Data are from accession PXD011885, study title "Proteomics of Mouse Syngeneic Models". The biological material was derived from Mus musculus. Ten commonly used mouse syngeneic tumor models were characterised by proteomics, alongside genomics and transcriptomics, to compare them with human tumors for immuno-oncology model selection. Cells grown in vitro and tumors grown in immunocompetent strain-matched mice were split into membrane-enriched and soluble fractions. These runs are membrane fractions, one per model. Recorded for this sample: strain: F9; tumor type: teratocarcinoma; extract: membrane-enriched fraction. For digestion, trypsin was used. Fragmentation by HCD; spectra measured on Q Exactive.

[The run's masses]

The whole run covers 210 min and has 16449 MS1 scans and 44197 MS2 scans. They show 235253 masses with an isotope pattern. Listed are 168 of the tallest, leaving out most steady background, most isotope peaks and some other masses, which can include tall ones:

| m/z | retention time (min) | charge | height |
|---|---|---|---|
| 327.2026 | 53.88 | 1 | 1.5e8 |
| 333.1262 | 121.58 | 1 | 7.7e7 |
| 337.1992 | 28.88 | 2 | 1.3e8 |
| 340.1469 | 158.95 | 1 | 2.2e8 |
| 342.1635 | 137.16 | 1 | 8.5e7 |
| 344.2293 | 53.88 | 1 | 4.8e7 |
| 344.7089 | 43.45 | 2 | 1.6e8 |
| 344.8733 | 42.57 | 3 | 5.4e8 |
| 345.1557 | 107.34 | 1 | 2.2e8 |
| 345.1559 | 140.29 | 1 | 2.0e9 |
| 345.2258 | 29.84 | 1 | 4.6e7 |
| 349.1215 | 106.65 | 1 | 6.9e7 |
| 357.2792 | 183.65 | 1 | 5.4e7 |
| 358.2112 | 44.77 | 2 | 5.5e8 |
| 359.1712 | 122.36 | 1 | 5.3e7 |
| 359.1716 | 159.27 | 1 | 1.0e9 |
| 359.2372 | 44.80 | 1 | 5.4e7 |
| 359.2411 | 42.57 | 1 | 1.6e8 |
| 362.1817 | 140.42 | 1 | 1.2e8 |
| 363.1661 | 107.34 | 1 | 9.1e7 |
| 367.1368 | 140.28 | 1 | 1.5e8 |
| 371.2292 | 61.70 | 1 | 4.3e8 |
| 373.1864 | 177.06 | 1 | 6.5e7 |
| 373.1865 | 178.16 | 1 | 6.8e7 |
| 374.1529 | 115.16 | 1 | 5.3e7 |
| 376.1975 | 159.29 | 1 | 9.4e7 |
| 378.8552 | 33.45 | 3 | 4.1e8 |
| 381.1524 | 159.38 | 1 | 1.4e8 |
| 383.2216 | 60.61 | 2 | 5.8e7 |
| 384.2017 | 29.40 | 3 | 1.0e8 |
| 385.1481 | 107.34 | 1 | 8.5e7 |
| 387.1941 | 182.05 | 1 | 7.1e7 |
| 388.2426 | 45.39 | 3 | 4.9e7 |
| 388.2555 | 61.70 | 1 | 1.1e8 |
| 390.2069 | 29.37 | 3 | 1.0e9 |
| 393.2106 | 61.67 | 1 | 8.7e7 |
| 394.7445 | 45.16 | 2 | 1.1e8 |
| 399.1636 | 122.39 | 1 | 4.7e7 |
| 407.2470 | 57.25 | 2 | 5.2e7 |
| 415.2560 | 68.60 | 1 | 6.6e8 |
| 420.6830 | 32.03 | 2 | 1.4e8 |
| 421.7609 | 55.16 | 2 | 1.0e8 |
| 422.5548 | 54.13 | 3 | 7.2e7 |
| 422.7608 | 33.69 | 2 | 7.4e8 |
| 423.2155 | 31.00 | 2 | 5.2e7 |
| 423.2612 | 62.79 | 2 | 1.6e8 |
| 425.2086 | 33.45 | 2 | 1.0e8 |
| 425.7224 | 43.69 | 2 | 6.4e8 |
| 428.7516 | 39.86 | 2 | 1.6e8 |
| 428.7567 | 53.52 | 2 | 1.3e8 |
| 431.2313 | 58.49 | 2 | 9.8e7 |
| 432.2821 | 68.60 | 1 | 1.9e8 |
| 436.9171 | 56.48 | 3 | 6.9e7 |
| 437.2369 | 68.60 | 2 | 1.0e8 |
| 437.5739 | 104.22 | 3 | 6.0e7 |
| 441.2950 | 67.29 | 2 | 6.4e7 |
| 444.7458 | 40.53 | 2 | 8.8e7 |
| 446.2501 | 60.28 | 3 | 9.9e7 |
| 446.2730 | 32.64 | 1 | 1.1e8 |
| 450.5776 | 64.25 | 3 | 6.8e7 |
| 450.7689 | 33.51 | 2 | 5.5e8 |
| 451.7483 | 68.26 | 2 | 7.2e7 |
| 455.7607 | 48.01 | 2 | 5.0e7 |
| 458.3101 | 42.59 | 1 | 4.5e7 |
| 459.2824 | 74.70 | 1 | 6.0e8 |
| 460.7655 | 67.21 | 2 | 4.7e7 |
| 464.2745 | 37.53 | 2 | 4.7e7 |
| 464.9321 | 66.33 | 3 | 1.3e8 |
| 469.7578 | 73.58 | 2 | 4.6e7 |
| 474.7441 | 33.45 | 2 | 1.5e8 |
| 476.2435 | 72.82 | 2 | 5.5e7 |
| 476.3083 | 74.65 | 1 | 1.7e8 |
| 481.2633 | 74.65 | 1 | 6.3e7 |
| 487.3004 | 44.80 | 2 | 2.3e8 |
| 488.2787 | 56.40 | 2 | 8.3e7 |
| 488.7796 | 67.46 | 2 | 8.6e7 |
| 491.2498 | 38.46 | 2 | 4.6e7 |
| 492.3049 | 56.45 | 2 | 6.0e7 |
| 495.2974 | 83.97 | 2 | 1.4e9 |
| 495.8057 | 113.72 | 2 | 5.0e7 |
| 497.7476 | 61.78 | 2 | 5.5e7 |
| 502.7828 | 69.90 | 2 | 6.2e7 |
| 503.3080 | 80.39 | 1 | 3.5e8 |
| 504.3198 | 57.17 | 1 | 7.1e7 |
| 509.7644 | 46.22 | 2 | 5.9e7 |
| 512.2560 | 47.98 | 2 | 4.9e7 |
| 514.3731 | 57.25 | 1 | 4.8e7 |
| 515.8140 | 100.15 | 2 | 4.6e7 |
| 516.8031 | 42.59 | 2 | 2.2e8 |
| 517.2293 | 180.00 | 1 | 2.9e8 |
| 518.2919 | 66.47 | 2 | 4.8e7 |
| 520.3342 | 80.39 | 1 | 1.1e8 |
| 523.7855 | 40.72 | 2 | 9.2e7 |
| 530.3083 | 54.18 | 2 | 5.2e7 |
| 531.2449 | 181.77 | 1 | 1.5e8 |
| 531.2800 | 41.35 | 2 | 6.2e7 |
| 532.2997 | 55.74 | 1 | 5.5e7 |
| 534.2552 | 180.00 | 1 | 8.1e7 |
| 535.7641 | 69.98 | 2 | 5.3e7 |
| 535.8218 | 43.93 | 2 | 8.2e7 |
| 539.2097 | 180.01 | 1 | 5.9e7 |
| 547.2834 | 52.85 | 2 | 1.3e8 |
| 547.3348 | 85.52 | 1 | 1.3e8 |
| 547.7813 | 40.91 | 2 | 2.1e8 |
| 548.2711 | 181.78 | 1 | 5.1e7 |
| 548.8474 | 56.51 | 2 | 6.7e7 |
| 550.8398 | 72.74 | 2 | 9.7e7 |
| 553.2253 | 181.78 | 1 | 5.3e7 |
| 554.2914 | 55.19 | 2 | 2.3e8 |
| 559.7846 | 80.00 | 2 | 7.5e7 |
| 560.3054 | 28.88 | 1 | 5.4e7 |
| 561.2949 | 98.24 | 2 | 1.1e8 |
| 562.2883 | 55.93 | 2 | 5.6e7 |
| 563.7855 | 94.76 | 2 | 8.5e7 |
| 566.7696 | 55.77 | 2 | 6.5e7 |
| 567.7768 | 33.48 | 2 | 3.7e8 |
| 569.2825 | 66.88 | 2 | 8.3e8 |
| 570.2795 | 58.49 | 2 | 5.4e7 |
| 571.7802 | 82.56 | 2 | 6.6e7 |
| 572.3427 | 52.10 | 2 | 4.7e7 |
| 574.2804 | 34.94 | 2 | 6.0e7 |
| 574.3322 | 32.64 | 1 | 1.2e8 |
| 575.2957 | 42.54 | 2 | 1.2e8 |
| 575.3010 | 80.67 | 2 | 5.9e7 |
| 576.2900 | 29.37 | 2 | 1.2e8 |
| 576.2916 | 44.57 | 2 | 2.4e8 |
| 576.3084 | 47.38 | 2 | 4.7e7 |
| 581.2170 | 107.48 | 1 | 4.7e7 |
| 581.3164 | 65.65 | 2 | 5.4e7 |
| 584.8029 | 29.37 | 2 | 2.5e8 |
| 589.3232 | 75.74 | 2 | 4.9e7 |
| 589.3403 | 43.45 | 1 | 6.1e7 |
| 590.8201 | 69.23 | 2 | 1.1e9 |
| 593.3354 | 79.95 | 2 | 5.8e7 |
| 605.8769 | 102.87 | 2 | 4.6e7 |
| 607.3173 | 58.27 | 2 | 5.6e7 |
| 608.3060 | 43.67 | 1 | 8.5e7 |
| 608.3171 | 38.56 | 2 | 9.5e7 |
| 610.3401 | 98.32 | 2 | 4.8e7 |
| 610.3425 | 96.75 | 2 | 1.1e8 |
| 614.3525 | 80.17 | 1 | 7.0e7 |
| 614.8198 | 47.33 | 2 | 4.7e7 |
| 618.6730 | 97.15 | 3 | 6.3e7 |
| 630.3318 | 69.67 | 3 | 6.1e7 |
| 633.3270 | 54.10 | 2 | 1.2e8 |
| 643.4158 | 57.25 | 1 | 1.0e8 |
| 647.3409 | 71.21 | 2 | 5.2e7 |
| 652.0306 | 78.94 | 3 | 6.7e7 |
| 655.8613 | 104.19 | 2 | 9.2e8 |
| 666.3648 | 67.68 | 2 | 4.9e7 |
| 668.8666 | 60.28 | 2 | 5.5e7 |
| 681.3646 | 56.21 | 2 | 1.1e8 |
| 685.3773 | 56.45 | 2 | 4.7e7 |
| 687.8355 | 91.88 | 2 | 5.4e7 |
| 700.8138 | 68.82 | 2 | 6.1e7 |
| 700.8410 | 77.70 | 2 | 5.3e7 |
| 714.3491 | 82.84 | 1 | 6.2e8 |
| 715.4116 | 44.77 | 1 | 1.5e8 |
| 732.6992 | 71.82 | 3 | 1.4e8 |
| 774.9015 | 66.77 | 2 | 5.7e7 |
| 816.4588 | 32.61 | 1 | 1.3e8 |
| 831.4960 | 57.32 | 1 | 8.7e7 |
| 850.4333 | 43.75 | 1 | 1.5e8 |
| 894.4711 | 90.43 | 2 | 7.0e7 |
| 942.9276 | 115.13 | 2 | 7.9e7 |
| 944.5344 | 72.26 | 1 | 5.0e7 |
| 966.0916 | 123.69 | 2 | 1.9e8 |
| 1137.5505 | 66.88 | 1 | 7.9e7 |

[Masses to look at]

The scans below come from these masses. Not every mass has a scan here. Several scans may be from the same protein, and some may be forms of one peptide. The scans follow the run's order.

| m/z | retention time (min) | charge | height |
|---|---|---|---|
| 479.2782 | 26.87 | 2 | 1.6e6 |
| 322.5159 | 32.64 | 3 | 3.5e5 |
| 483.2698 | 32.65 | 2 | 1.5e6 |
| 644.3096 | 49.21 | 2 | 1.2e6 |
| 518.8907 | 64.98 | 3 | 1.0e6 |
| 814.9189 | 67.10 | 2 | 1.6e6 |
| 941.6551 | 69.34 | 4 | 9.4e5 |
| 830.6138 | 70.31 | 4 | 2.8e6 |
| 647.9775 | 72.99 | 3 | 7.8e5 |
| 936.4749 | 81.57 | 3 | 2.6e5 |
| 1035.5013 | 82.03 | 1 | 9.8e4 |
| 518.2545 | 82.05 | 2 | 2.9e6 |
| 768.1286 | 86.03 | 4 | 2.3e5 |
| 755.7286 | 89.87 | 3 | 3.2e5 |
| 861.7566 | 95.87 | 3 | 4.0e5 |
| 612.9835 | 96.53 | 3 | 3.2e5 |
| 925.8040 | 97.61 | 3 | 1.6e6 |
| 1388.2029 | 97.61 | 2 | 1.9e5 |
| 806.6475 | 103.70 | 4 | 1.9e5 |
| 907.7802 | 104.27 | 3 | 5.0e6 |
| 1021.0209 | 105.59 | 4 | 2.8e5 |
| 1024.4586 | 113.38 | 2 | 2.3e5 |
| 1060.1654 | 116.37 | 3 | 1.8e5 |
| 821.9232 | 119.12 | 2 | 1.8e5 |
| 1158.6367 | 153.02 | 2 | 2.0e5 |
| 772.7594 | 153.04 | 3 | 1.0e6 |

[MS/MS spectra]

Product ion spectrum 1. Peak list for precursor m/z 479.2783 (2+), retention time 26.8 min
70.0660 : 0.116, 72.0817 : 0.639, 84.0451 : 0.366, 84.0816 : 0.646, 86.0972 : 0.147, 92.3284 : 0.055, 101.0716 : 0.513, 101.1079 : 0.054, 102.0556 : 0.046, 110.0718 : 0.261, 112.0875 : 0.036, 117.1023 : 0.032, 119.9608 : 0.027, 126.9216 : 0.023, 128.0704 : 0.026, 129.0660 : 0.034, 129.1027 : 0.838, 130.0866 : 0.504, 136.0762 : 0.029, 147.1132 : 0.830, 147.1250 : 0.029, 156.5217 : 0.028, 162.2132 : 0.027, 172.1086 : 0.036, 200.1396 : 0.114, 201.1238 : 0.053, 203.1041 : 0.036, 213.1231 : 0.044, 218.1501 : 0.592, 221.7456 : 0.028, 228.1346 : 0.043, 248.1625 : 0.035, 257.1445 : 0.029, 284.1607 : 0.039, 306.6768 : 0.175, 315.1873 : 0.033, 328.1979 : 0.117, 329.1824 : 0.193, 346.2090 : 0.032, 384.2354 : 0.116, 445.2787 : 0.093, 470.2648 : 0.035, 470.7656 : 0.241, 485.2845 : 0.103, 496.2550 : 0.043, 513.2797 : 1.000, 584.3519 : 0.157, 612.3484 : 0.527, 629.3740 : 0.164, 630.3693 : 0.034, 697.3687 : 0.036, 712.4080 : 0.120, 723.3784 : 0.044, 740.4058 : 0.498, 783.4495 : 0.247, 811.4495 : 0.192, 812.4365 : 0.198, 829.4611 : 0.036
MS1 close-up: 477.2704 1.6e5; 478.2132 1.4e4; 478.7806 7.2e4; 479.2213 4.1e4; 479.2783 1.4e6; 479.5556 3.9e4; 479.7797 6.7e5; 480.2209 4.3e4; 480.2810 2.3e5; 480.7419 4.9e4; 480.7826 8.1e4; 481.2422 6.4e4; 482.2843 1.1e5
Hits:
- RGGLEVQAK: 0.99
Protein: Ribosome biogenesis protein BRX1 homolog (Brix1, Q9DCA5)
Peak assignments:
b5	513.28
y1-H2O	129.10
y1	147.11
immonium K-NH3	84.08
immonium V	72.08
y2	218.15
b6	612.35
immonium Q	101.07
y1-NH3	130.09
b7	740.41
immonium E-H2O	84.05
a8	783.45
precursor-NH3^2	470.77
y3-NH3	329.18
b8	811.45
b6^2	306.68
a6	584.35
immonium L/I	86.10
a7	712.41
y3-H2O	328.20
b4	384.24
y2-H2O	200.14
a5	485.28
y4	445.28
immonium K	101.11
y2-NH3	201.12
immonium E	102.06
b7-NH3	723.38
b5-NH3	496.26
int(VQ)	228.13
immonium R-NH3	112.09
int(LEVQ)	470.26
y3	346.21
b5^2	257.14

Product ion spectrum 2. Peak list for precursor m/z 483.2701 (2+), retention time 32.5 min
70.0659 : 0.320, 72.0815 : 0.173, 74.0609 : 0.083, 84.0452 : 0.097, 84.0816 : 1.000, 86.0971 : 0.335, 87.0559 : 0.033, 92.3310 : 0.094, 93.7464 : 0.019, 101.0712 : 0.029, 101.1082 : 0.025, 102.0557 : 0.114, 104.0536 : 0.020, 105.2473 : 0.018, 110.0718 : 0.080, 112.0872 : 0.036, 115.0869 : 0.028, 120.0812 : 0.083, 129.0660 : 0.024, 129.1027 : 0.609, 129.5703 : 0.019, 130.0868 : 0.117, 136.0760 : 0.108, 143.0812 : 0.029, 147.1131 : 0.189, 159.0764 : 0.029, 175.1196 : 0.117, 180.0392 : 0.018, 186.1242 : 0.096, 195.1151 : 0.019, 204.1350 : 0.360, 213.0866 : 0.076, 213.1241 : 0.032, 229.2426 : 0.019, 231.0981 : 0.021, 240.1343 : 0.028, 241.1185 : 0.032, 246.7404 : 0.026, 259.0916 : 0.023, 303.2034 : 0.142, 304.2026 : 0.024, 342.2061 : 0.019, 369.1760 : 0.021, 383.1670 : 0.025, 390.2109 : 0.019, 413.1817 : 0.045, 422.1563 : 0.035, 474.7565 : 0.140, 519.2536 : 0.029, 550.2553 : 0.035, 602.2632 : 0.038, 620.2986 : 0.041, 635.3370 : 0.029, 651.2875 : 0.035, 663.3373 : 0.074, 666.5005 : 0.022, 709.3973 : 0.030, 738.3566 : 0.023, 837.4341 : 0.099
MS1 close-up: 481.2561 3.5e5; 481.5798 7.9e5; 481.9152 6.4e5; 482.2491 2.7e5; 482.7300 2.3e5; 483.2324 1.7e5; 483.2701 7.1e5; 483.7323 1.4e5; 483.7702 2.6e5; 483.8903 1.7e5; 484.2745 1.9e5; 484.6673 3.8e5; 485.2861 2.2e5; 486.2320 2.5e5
Hits:
- KEEYIVGK: 0.99
Protein: A-kinase anchor protein 1, mitochondrial (Akap1, O08715)
Peak assignments:
immonium K-NH3	84.08
y1-H2O	129.10
y2	204.14
immonium L/I	86.10
y1	147.11
immonium V	72.08
y3	303.20
precursor-NH3^2	474.76
y1-NH3	130.09
immonium E	102.06
immonium Y	136.08
y7	837.43
immonium E-H2O	84.05
y2-H2O	186.12
b5	663.34
b4	550.26
int(EEY)	422.16
b2-NH3	241.12
a5	635.34
b2-H2O	240.13
a1	101.11
b3-H2O	369.18

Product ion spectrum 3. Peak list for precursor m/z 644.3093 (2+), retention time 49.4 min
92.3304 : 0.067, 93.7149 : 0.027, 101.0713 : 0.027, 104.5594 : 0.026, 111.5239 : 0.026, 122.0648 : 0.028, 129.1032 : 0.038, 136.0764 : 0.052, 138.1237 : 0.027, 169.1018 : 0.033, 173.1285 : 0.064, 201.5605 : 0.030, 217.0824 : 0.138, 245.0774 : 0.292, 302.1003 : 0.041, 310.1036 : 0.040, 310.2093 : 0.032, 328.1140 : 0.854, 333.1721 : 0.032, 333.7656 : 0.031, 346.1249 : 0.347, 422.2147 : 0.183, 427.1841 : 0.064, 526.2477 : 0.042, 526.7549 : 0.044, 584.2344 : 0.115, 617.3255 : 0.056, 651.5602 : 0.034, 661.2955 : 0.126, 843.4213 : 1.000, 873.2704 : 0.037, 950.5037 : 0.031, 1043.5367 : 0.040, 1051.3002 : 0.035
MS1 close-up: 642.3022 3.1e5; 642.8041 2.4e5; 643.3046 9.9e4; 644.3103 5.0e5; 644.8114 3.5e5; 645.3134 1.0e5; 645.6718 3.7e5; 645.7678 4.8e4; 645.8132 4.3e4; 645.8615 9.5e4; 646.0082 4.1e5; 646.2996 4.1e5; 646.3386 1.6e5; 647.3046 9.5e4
Hits:
- DETVPENDQIK: 0.90
Protein: A-kinase anchor protein 1, mitochondrial (Akap1, O08715)
Peak assignments:
y7	843.42
b3-H2O	328.11
b3	346.12
b2	245.08
y7^2	422.21
a2	217.08
int(PENDQ)	584.23
b4-H2O	427.18
y5	617.33
y9	1043.54
y1-H2O	129.10
immonium Q	101.07

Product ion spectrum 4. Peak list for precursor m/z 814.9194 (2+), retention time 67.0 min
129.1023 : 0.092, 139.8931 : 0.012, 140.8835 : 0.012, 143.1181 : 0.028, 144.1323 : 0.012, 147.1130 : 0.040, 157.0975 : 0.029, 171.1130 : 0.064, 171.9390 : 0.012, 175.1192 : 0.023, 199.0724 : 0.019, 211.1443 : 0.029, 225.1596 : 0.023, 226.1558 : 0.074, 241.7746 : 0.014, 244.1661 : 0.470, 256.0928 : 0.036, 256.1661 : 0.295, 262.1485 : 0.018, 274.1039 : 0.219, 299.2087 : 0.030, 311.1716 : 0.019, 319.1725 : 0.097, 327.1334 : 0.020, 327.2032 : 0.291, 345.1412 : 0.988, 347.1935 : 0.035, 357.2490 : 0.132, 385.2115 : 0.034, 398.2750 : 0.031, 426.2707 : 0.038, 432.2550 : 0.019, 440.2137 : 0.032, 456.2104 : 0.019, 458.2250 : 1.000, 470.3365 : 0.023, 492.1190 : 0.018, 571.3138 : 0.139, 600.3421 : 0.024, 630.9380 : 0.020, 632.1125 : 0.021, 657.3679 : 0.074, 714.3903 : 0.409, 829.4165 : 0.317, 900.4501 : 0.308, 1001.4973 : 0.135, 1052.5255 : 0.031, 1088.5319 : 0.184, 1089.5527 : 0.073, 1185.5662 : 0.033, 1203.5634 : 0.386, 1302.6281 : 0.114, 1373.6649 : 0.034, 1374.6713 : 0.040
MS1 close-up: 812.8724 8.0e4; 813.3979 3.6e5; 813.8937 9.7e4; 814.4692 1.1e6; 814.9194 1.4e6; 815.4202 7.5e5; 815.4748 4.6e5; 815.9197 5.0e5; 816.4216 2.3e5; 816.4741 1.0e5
Hits:
- GVVAVDSTAN(+0.98)GGPALGSR: 0.99
Protein: Amino acid transporter (Slc1a5, Q3UFR4)
Peak assignments:
int(TAN(+0.98)G)	345.14
y8	714.39
y13	1203.56
y9	829.42
y10	900.45
b3	256.17
b4	327.20
y12	1088.53
y11	1001.50
y14	1302.63
y3	319.17
a2	129.10
y7	657.37
int(VA)	171.11
y15 iso1	1374.67
b5	426.27
y15	1373.66
a5	398.28
a4	299.21
b2	157.10
int(VA-CO)	143.12
y6	600.34
y1	175.12
y4	432.26
y2	262.15

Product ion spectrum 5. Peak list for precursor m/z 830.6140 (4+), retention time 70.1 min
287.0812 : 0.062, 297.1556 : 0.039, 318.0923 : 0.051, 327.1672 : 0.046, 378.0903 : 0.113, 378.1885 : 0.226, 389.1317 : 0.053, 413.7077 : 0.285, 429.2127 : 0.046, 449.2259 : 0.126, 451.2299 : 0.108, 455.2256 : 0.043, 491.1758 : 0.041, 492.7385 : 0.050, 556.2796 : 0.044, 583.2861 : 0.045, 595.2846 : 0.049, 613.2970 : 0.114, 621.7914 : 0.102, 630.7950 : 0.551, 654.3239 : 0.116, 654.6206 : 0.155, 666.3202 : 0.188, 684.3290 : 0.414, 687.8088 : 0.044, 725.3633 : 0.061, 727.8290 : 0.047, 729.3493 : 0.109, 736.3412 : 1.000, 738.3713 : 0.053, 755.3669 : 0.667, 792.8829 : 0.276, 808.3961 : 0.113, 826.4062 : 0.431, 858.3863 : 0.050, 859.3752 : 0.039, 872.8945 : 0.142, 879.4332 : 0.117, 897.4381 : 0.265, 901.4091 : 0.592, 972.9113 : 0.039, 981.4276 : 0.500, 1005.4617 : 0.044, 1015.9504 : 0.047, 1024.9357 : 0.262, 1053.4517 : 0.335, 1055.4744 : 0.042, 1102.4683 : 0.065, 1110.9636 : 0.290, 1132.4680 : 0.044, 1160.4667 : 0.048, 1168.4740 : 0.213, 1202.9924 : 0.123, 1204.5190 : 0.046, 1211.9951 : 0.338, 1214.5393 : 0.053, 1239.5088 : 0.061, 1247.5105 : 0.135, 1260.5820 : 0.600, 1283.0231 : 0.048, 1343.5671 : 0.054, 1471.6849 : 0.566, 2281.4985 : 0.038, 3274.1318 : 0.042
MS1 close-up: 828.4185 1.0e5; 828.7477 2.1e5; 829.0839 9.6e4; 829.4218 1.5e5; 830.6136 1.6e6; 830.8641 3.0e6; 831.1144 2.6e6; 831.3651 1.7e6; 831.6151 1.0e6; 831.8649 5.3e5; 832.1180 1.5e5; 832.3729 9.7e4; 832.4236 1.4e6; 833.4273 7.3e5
Hits:
- TPGAAASGAAAASDDGSC(+57.02)GC(+57.02)LPNPGTFEEC(+57.02)HRK: 0.65
- PTGAAASGAAAASDDGSC(+57.02)GC(+57.02)LPNPGTFEEC(+57.02)HRK: 0.10
These differ by one swap of neighbours.
Peak assignments for the first candidate:
y12^2	736.34
b10	755.37
y10	1260.58
y15^2	901.41
y12	1471.68
y10^2	630.80
y16^2	981.43
b11	826.41
b9	684.33
y21^2	1212.00
y18^2	1053.45
y19^2	1110.96
y13^2	792.88
b12	897.44
y17^2	1024.94
y20^2	1168.47
b9-H2O	666.32
y16^3	654.62
y14^2	872.89
y22^2	1247.51
y21-H2O^2	1202.99
b12-H2O	879.43
b8	613.30
int(C(+57.02)GC(+57.02))	378.09
b11-H2O	808.40
y5	729.35
b6-H2O	451.23
y10-H2O^2	621.79
y19-NH3^2	1102.47
int(ASDD)	389.13
b15	1214.54
int(SDD)	318.09
y6	858.39
b8-H2O	595.28
y23^2	1283.02
y17-H2O^2	1015.95
y12-NH3^2	727.83
b4	327.17
y4-NH3	583.29
y11^2	687.81
y7	1005.46
b7	556.28
int(PGAAAS)	455.23
int(C(+57.02)GC(+57.02)L)	491.18
int(PGAA)	297.16
y16-NH3^2	972.91

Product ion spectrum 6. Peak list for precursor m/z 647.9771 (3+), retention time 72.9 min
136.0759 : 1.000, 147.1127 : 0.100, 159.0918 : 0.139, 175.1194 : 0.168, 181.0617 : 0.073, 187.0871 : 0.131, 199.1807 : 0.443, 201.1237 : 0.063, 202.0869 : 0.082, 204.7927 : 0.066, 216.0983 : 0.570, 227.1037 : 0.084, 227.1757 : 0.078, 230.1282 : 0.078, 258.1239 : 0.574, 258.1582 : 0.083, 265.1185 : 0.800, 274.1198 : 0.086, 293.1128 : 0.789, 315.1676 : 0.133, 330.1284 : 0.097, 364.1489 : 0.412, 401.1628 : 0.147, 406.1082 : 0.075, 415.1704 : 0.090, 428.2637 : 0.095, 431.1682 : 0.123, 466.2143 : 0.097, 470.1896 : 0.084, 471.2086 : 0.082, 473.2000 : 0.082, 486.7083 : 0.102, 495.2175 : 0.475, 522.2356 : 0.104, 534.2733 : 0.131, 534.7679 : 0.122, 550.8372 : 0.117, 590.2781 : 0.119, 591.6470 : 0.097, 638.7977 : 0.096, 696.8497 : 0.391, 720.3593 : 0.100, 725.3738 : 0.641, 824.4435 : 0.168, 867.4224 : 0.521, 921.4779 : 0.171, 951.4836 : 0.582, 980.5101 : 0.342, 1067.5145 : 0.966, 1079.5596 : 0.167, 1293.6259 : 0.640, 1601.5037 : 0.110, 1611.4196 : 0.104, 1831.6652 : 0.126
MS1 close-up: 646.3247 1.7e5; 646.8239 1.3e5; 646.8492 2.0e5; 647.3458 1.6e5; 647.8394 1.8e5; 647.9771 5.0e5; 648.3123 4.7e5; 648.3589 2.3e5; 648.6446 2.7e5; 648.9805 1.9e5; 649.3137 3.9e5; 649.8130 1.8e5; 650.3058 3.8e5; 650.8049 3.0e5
Hits:
- YEAWVPENEVGHEVQR: 0.99
Protein: Cadherin-3 (Cdh3, P10287)
Peak assignments:
immonium Y	136.08
y9	1067.51
a2	265.12
b2	293.11
y6	725.37
y11	1293.63
int(AW)	258.12
b3	364.15
y12^2	696.85
y7	824.44
y1	175.12
immonium W	159.09
y9^2	534.27
y10-NH3^2	590.28
y11-NH3^2	638.80
int(PENE)	470.19
int(PE)	227.10
int(AW-CO)	230.13

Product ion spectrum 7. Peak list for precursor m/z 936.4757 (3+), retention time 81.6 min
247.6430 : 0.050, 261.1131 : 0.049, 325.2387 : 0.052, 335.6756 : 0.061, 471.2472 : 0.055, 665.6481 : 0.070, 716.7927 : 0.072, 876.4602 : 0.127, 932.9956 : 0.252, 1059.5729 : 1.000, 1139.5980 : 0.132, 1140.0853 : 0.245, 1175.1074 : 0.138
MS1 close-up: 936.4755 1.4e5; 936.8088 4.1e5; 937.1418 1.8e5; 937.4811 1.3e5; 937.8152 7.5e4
Hits:
- LSEEAC(+57.02)PGVLSVAPTVTQPPGREEQR: 0.60
Protein: A-kinase anchor protein 1, mitochondrial (Akap1, O08715), if the peptide is right
Peak assignments:
y20^2	1059.57
y17^2	933.00
y22^2	1175.11
y21^2	1139.60
y16^2	876.46

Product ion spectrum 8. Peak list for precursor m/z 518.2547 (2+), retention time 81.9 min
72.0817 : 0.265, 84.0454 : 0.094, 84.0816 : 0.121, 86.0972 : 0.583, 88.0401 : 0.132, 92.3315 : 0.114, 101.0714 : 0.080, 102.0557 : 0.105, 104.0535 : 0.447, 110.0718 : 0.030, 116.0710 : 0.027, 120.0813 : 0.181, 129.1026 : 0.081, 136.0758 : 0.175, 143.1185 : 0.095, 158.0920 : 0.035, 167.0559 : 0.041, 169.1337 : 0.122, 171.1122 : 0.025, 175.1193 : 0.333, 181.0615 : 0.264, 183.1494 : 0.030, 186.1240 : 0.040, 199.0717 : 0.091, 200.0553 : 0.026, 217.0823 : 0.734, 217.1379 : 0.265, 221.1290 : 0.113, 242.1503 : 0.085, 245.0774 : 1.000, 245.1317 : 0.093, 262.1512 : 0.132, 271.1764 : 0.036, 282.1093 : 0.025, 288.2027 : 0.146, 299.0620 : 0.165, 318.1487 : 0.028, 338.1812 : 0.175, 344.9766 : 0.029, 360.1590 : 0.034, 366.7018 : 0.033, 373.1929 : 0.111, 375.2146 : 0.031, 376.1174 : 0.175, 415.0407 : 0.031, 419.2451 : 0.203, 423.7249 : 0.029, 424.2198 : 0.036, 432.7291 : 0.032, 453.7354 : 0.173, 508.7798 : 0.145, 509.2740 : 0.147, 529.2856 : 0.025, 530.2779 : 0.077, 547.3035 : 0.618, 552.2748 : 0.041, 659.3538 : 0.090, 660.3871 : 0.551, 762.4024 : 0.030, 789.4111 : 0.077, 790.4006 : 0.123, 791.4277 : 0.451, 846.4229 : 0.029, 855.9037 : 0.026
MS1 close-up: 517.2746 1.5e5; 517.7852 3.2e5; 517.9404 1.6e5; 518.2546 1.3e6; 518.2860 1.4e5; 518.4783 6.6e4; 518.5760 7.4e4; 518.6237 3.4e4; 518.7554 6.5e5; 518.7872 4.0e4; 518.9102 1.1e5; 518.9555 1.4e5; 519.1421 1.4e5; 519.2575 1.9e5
Hits:
- DEMLQMIR: 0.99
Protein: SWI/SNF-related matrix-associated actin-dependent regulator of chromatin subfamily A member 5 (Smarca5, Q91ZW3)
Peak assignments:
b2	245.08
a2	217.08
y4	547.30
immonium L/I	86.10
y5	660.39
y6	791.43
immonium M	104.05
y1	175.12
int(ML-CO)	217.14
y3	419.25
b3	376.12
y2	288.20
a1	88.04
int(MLQ)	373.19
immonium E	102.06
immonium E-H2O	84.05
int(ML)	245.13
int(LQ)	242.15
immonium Q	101.07
y4-NH3	530.28
y2-NH3	271.18
y1-NH3	158.09

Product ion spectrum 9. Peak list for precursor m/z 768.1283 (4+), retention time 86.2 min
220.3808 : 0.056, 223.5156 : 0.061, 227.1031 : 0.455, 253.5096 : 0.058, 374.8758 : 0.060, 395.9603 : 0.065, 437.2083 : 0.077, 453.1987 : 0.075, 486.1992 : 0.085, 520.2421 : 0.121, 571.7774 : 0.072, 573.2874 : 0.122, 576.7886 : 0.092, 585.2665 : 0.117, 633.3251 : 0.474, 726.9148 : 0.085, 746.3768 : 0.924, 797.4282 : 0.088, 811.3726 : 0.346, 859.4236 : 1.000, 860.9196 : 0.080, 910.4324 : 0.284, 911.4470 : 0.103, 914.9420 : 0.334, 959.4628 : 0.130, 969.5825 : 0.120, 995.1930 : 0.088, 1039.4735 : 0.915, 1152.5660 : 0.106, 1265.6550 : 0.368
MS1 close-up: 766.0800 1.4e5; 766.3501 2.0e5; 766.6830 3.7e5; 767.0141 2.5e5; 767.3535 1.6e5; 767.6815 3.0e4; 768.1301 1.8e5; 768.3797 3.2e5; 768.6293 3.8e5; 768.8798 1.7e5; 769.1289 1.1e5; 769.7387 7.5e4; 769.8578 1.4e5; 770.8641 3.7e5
Hits:
- VPVC(+57.02)EPEVELAEPEPEPELEHVREEK: 0.85
Protein: G2/mitotic-specific cyclin-B1 (Ccnb1, P24860)
Peak assignments:
y14^2	859.42
y12^2	746.38
b9	1039.47
y10^2	633.33
int(EP)	227.10
y10	1265.66
b7	811.37
y15-H2O^2	914.94
b8	910.43
y16^2	959.46
y14^3	573.29
b5	585.27
b10	1152.57
y6	797.43
int(PVC(+57.02)E)	486.20
int(EPEP)	453.20

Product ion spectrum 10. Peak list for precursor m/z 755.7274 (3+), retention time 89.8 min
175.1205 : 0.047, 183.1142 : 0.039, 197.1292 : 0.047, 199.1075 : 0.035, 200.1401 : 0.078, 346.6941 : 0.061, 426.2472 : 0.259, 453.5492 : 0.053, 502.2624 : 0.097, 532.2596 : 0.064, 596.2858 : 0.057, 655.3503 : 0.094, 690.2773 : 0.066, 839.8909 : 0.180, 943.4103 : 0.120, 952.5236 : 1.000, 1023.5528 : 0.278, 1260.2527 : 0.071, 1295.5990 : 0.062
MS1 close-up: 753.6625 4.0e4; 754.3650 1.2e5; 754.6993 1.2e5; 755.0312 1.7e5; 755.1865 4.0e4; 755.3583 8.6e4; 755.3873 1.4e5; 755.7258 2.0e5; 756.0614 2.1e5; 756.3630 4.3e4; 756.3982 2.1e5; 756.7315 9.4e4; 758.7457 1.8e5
Hits:
- LSEEAC(+57.02)PGVLSVAPTVTQPPGR: 0.90
Protein: A-kinase anchor protein 1, mitochondrial (Akap1, O08715)
Peak assignments:
y9	952.52
y10	1023.55
y4	426.25
b9	943.41
y6	655.35
b6	690.28
y1	175.12
b2-H2O	183.11
int(PT)	199.11

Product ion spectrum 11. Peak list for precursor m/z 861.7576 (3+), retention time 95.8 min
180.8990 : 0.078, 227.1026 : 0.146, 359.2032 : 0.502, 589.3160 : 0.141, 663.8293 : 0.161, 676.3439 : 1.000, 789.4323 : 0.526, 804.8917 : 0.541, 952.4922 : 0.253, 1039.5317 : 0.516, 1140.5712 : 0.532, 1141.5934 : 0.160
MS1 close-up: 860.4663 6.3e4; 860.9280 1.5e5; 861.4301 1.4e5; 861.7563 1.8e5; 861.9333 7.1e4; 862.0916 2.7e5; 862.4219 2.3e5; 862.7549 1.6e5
Hits:
- EMKEPGSQPGTTTVTSYLSMVPSR: 0.90
Protein: Cd155 (Pvr, Q91WP1)
Peak assignments:
y6	676.34
y10	1140.57
y7	789.43
y9	1039.53
y3	359.20
y8	952.49
int(EP)	227.10
y5	589.32

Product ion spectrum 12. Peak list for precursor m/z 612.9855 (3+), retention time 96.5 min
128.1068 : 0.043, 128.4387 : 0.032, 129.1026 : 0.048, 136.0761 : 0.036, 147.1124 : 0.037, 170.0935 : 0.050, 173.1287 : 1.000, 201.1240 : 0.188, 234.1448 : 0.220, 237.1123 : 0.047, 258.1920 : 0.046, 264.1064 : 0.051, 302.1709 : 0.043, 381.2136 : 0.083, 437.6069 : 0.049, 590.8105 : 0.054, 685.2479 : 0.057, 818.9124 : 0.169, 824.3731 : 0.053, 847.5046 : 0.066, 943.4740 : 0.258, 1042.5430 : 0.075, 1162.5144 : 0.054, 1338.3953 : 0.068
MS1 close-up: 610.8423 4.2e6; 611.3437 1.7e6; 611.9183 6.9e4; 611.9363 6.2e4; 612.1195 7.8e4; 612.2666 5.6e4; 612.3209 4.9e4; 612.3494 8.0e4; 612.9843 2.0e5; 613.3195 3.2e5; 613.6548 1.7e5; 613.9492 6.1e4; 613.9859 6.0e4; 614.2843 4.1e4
Hits:
- SITVEQHVGNIFMFSK: 0.90
Protein: Thioredoxin-related transmembrane protein 2 (Tmx2, Q9D710)
Peak assignments:
a2	173.13
y8	943.47
y2	234.14
b2	201.12
y14^2	818.91
y3	381.21
y9	1042.54
y1-H2O	129.10
b3	302.17
y1	147.11

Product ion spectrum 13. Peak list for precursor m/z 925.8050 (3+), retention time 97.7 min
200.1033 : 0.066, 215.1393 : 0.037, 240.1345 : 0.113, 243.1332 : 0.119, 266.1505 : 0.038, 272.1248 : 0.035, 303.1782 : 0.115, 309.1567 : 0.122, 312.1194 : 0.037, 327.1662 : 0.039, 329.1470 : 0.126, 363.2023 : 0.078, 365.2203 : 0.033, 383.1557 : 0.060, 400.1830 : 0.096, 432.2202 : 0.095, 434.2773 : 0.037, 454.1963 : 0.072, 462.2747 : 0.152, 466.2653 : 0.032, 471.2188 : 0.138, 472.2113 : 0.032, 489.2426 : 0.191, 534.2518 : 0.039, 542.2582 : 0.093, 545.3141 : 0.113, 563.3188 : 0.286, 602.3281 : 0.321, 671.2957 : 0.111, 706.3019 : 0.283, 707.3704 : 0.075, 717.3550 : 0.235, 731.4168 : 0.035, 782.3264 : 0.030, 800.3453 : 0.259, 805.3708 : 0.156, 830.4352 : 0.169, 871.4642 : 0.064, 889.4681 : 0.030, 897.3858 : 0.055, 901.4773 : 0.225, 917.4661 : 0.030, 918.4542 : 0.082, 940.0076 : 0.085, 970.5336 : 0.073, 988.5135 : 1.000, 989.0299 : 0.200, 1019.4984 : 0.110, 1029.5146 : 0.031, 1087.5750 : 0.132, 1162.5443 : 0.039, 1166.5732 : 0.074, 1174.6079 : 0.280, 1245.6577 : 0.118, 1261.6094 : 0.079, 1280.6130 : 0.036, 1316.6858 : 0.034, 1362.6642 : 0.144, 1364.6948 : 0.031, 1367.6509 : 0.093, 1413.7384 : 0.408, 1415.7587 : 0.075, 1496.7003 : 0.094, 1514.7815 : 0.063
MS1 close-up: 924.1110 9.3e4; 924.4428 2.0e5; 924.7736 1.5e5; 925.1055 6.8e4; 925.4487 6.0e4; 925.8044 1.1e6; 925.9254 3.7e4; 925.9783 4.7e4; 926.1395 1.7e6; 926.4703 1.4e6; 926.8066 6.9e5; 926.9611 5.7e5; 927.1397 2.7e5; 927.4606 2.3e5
Hits:
- AQEAAAEEPPPAVTPAASVSALDLGEQR: 0.99
Protein: Centromere protein V (Cenpv, Q9CXS4)
Peak assignments:
y9	988.51
y14	1413.74
y5	602.33
int(PPPAVT)	563.32
y11	1174.61
b8	800.35
y6	717.36
y8	901.48
y4	489.24
y7	830.44
int(PPPAV)	462.27
b14	1362.66
b5	471.22
y10	1087.58
b3	329.15
y12	1245.66
y2	303.18
int(PAA)	240.13
b7	671.30
b4	400.18
y3	432.22
b6	542.26
y19^2	940.01
b13	1261.61
int(PPPA)	363.20
y14^2	707.37
b5-NH3	454.20
b2	200.10
y15	1514.78
b4-NH3	383.16
int(PAAS)	327.17
b12	1162.54
int(PPA)	266.15
b3-NH3	312.12
int(EAA)	272.12
y13	1316.69
int(PPAV)	365.22
y4-NH3	472.21
int(PPAVT)	466.27
b8-H2O	782.33

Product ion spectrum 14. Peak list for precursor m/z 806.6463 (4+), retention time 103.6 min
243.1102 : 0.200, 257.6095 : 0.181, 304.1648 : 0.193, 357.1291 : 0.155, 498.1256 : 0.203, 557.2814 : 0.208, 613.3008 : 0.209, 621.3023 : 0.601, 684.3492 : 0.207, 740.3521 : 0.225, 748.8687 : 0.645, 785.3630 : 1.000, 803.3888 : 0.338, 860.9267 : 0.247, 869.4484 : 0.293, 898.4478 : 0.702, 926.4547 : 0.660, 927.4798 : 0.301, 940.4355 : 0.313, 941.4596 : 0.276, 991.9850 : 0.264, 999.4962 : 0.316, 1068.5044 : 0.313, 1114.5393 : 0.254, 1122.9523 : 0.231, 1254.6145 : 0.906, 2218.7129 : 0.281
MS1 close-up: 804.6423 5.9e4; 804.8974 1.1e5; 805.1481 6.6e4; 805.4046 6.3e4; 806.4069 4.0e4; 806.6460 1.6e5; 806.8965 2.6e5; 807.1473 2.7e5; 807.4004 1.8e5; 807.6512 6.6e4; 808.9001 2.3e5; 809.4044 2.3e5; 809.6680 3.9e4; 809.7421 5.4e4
Hits:
- C(+57.02)LRPEELTNQMNQIEISVQHEQLEER: 0.99
Protein: Histone acetyltransferase type B catalytic subunit (Hat1, Q8BY71)
Peak assignments:
b6	785.36
y10	1254.61
b7	898.45
y15^2	926.45
y12^2	748.87
b10^2	621.30
y6	803.39
b8	999.50
y8	1068.50
y7	940.44
y14^2	869.45
y16^2	991.99
y14-NH3^2	860.93
y12-NH3^2	740.35
b9^2	557.28
y11^2	684.35
int(NQ)	243.11
y2	304.16

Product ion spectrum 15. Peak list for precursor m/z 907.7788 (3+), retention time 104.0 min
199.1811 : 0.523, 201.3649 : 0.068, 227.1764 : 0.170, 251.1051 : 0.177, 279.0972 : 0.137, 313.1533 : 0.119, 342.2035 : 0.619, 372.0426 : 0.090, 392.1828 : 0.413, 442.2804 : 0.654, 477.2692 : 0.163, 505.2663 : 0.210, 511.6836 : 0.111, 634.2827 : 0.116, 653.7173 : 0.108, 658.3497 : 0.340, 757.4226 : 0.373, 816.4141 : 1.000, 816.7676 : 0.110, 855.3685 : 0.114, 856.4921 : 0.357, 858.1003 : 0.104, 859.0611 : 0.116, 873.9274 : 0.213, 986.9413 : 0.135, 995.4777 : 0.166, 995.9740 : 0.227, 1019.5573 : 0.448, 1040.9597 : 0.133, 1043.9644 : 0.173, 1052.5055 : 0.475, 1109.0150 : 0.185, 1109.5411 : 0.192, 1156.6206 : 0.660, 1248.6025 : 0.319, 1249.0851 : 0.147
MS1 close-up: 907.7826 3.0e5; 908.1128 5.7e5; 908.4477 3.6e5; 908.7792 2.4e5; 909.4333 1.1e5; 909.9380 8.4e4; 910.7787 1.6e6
Hits: unassigned

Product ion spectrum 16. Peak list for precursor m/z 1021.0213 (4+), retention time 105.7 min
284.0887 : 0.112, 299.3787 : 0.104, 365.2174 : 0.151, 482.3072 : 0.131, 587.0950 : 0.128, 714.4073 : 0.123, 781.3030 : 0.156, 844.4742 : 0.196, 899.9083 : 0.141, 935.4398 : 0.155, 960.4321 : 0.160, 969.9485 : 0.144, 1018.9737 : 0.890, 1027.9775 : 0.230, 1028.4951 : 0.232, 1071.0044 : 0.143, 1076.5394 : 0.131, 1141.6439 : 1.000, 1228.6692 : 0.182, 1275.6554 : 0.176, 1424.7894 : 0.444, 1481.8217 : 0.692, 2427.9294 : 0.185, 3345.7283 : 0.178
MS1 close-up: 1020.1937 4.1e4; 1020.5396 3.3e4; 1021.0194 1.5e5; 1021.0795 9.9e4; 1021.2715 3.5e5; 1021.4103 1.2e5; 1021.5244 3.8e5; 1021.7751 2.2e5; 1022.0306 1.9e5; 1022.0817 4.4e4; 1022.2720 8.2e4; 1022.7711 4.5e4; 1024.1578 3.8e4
Hits:
- EHQEQEPELGGAHAANVASVPIATYGPVSPTVSFQPLPR: 0.60
Protein: Mitochondrial antiviral-signaling protein (Mavs, Q8VCF0), if the peptide is right
Peak assignments:
y10	1141.64
b20-H2O^2	1018.97
y14	1481.82
y13	1424.79
b20^2	1027.98
y7	844.47
y11	1228.67
b6	781.30
b19-NH3^2	969.95
y4	482.31

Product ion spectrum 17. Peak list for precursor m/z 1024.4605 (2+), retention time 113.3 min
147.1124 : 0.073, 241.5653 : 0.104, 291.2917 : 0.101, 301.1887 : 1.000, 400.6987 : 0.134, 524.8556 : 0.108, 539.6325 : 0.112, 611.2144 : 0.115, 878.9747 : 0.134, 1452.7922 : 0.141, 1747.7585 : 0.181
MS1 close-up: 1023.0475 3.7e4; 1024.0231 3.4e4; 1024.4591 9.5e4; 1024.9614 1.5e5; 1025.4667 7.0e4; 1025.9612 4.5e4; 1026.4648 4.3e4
Hits:
- NPDGTMNLMNWEC(+57.02)AIPGK: 0.60
Protein: SUMO-conjugating enzyme UBC9 (Ube2i, P63280), if the peptide is right
Peak assignments:
y3	301.19
b15	1747.76
y1	147.11

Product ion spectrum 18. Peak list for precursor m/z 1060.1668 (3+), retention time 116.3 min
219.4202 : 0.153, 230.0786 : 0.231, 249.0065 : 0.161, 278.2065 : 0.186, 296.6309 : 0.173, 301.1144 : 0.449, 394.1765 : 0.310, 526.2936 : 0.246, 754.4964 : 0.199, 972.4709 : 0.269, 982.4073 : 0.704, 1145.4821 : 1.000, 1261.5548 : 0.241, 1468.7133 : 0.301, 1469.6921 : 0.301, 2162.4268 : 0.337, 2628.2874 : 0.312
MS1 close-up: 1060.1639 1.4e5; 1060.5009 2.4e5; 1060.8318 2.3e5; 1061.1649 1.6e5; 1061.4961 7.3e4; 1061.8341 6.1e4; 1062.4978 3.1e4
Hits:
- DNAAVDGISLHLQDTC(+57.02)PLLYSTDDAVC(+57.02)SK: 0.60
Protein: Nuclear pore complex protein Nup155 (Nup155, Q99P88), if the peptide is right
Peak assignments:
y10	1145.48
y9	982.41
b3	301.11
y3	394.18
y13	1468.71
b2	230.08

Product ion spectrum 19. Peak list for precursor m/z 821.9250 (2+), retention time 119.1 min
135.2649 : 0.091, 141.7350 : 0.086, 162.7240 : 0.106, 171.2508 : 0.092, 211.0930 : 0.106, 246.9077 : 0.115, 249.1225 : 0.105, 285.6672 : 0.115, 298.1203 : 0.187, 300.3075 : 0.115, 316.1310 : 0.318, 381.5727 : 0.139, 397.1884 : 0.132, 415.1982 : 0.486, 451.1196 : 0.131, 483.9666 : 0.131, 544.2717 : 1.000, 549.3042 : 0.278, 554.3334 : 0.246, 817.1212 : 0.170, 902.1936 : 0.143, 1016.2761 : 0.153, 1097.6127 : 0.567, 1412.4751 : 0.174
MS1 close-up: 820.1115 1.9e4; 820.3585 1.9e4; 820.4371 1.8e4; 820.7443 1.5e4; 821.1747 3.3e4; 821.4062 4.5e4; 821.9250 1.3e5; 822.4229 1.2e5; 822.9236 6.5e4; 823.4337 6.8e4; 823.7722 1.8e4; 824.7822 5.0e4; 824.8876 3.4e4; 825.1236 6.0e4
Hits:
- EWVMPPIFVPENGK: 0.90
Protein: Cadherin-3 (Cdh3, P10287)
Peak assignments:
y5	544.27
y10	1097.61
b3	415.20
b2	316.13
y10^2	549.30
int(PPIFV)	554.33
b2-H2O	298.12
b3-H2O	397.19

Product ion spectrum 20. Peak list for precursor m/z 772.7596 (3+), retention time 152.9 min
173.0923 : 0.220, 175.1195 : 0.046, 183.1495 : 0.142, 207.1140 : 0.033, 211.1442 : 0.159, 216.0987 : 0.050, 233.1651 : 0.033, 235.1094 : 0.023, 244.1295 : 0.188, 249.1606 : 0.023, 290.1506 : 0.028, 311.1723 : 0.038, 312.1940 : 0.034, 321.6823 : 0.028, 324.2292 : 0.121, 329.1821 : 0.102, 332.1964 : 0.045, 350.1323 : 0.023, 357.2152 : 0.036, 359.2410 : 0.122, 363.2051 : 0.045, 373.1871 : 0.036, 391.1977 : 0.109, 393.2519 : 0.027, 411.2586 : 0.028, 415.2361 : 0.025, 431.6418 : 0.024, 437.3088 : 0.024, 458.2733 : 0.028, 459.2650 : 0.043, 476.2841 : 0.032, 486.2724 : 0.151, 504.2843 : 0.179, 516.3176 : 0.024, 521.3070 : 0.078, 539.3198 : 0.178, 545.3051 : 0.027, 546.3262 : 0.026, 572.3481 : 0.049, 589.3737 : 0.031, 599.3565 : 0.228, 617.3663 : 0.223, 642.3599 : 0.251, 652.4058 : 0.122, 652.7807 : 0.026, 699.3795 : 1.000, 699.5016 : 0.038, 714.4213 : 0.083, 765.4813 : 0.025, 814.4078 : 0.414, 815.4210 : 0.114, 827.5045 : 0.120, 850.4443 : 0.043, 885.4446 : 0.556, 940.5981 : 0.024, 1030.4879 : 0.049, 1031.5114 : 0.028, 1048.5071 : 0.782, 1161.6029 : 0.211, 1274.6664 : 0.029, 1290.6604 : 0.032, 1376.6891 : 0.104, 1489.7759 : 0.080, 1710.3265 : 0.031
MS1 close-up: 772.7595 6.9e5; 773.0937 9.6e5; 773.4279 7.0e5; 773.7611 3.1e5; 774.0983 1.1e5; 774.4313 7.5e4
Hits:
- TAAFLLPILSQIYADGPGEALR: 0.99
Protein: ATP-dependent RNA helicase DDX3X (Ddx3x, Q62167)
Peak assignments:
y7	699.38
y10	1048.51
y9	885.44
y8	814.41
y6	642.36
b6-H2O	599.36
b6	617.37
b2	173.09
y11	1161.60
b3	244.13
b5	504.28
int(PILSQ)	539.32
int(LP)	211.14
b5-H2O	486.27
int(LP-CO)	183.15
int(PILSQI)	652.41
y3	359.24
int(LLP)	324.23
b8	827.50
b4	391.20
y13	1376.69
int(LSQ)	329.18
b7	714.42
y14	1489.78
int(SQ)	216.10
y10-H2O	1030.49
y1	175.12
int(AFL)	332.20
a4	363.21
int(LSQ-H2O)	311.17
b4-H2O	373.19
int(YA-CO)	207.11
a5	476.28
a6	589.37
y6^2	321.68
int(PILS)	411.26
int(AAF)	290.15
y5	545.31
int(YA)	235.11

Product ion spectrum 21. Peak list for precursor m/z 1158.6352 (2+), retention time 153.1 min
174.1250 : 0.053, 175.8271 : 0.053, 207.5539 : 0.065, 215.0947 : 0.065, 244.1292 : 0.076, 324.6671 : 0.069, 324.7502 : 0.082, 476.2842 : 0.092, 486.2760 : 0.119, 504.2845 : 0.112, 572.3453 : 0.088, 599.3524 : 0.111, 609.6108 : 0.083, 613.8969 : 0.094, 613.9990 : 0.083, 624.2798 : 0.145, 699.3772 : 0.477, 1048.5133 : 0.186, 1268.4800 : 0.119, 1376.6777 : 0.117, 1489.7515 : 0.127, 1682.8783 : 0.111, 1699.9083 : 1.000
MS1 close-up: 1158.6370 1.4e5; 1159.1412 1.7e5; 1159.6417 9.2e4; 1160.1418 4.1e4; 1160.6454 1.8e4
The same neutral mass as scan 20, in a different charge state and at about the same time. Shared peaks include that scan's b3, b5, y7, y10, y13 and y14.
Hits:
- TAAFLLPILSQIYADGPGEALR: 0.90
Protein: ATP-dependent RNA helicase DDX3X (Ddx3x, Q62167)
Peak assignments:
y16	1699.91
y7	699.38
y10	1048.51
y14	1489.75
b5-H2O	486.28
y13	1376.68
b5	504.28
y16-NH3	1682.88
b6-H2O	599.35
a5	476.28
b3	244.13

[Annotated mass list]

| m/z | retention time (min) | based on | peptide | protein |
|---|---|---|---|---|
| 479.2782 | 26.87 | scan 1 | RGGLEVQAK | Brix1 |
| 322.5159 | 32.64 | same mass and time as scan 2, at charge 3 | KEEYIVGK | Akap1 |
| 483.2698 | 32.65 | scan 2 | KEEYIVGK | Akap1 |
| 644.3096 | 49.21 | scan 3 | DETVPENDQIK | Akap1 |
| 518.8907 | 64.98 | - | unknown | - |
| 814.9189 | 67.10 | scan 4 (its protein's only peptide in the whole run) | GVVAVDSTAN(+0.98)GGPALGSR | Slc1a5 (rests on one peptide) |
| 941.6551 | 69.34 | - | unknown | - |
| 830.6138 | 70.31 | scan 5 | TPGAAASGAAAASDDGSC(+57.02)GC(+57.02)LPNPGTFEEC(+57.02)HRK (uncertain) | - |
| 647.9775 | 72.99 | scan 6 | YEAWVPENEVGHEVQR | Cdh3 |
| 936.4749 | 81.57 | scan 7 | LSEEAC(+57.02)PGVLSVAPTVTQPPGREEQR (uncertain) | Akap1, if the peptide is right |
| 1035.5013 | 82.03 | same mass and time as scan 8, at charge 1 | DEMLQMIR | Smarca5 |
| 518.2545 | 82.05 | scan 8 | DEMLQMIR | Smarca5 |
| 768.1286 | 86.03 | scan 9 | VPVC(+57.02)EPEVELAEPEPEPELEHVREEK | Ccnb1 |
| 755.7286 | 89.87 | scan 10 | LSEEAC(+57.02)PGVLSVAPTVTQPPGR | Akap1 |
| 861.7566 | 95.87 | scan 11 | EMKEPGSQPGTTTVTSYLSMVPSR | Pvr |
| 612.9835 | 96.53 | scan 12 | SITVEQHVGNIFMFSK | Tmx2 |
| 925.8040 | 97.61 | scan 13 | AQEAAAEEPPPAVTPAASVSALDLGEQR | Cenpv |
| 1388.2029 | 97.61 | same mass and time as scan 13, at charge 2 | AQEAAAEEPPPAVTPAASVSALDLGEQR | Cenpv |
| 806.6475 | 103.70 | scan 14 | C(+57.02)LRPEELTNQMNQIEISVQHEQLEER | Hat1 |
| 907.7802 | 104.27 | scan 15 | unknown | - |
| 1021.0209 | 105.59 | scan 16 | EHQEQEPELGGAHAANVASVPIATYGPVSPTVSFQPLPR (uncertain) | Mavs, if the peptide is right |
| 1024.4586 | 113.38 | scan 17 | NPDGTMNLMNWEC(+57.02)AIPGK (uncertain) | Ube2i, if the peptide is right |
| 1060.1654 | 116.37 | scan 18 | DNAAVDGISLHLQDTC(+57.02)PLLYSTDDAVC(+57.02)SK (uncertain) | Nup155, if the peptide is right |
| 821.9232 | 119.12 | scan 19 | EWVMPPIFVPENGK | Cdh3 |
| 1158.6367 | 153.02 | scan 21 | TAAFLLPILSQIYADGPGEALR | Ddx3x |
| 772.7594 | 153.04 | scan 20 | TAAFLLPILSQIYADGPGEALR | Ddx3x |

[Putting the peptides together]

- Scans 2, 3 and 10: 3 peptides of A-kinase anchor protein 1, mitochondrial (Akap1, O08715). These scans cover residues 54-75, 248-255 and 297-307 of its 857 residues. Scan 7 may belong here too.
- Scans 6 and 19: 2 peptides of Cadherin-3 (Cdh3, P10287). These scans cover residues 100-113 and 325-340 of its 822 residues.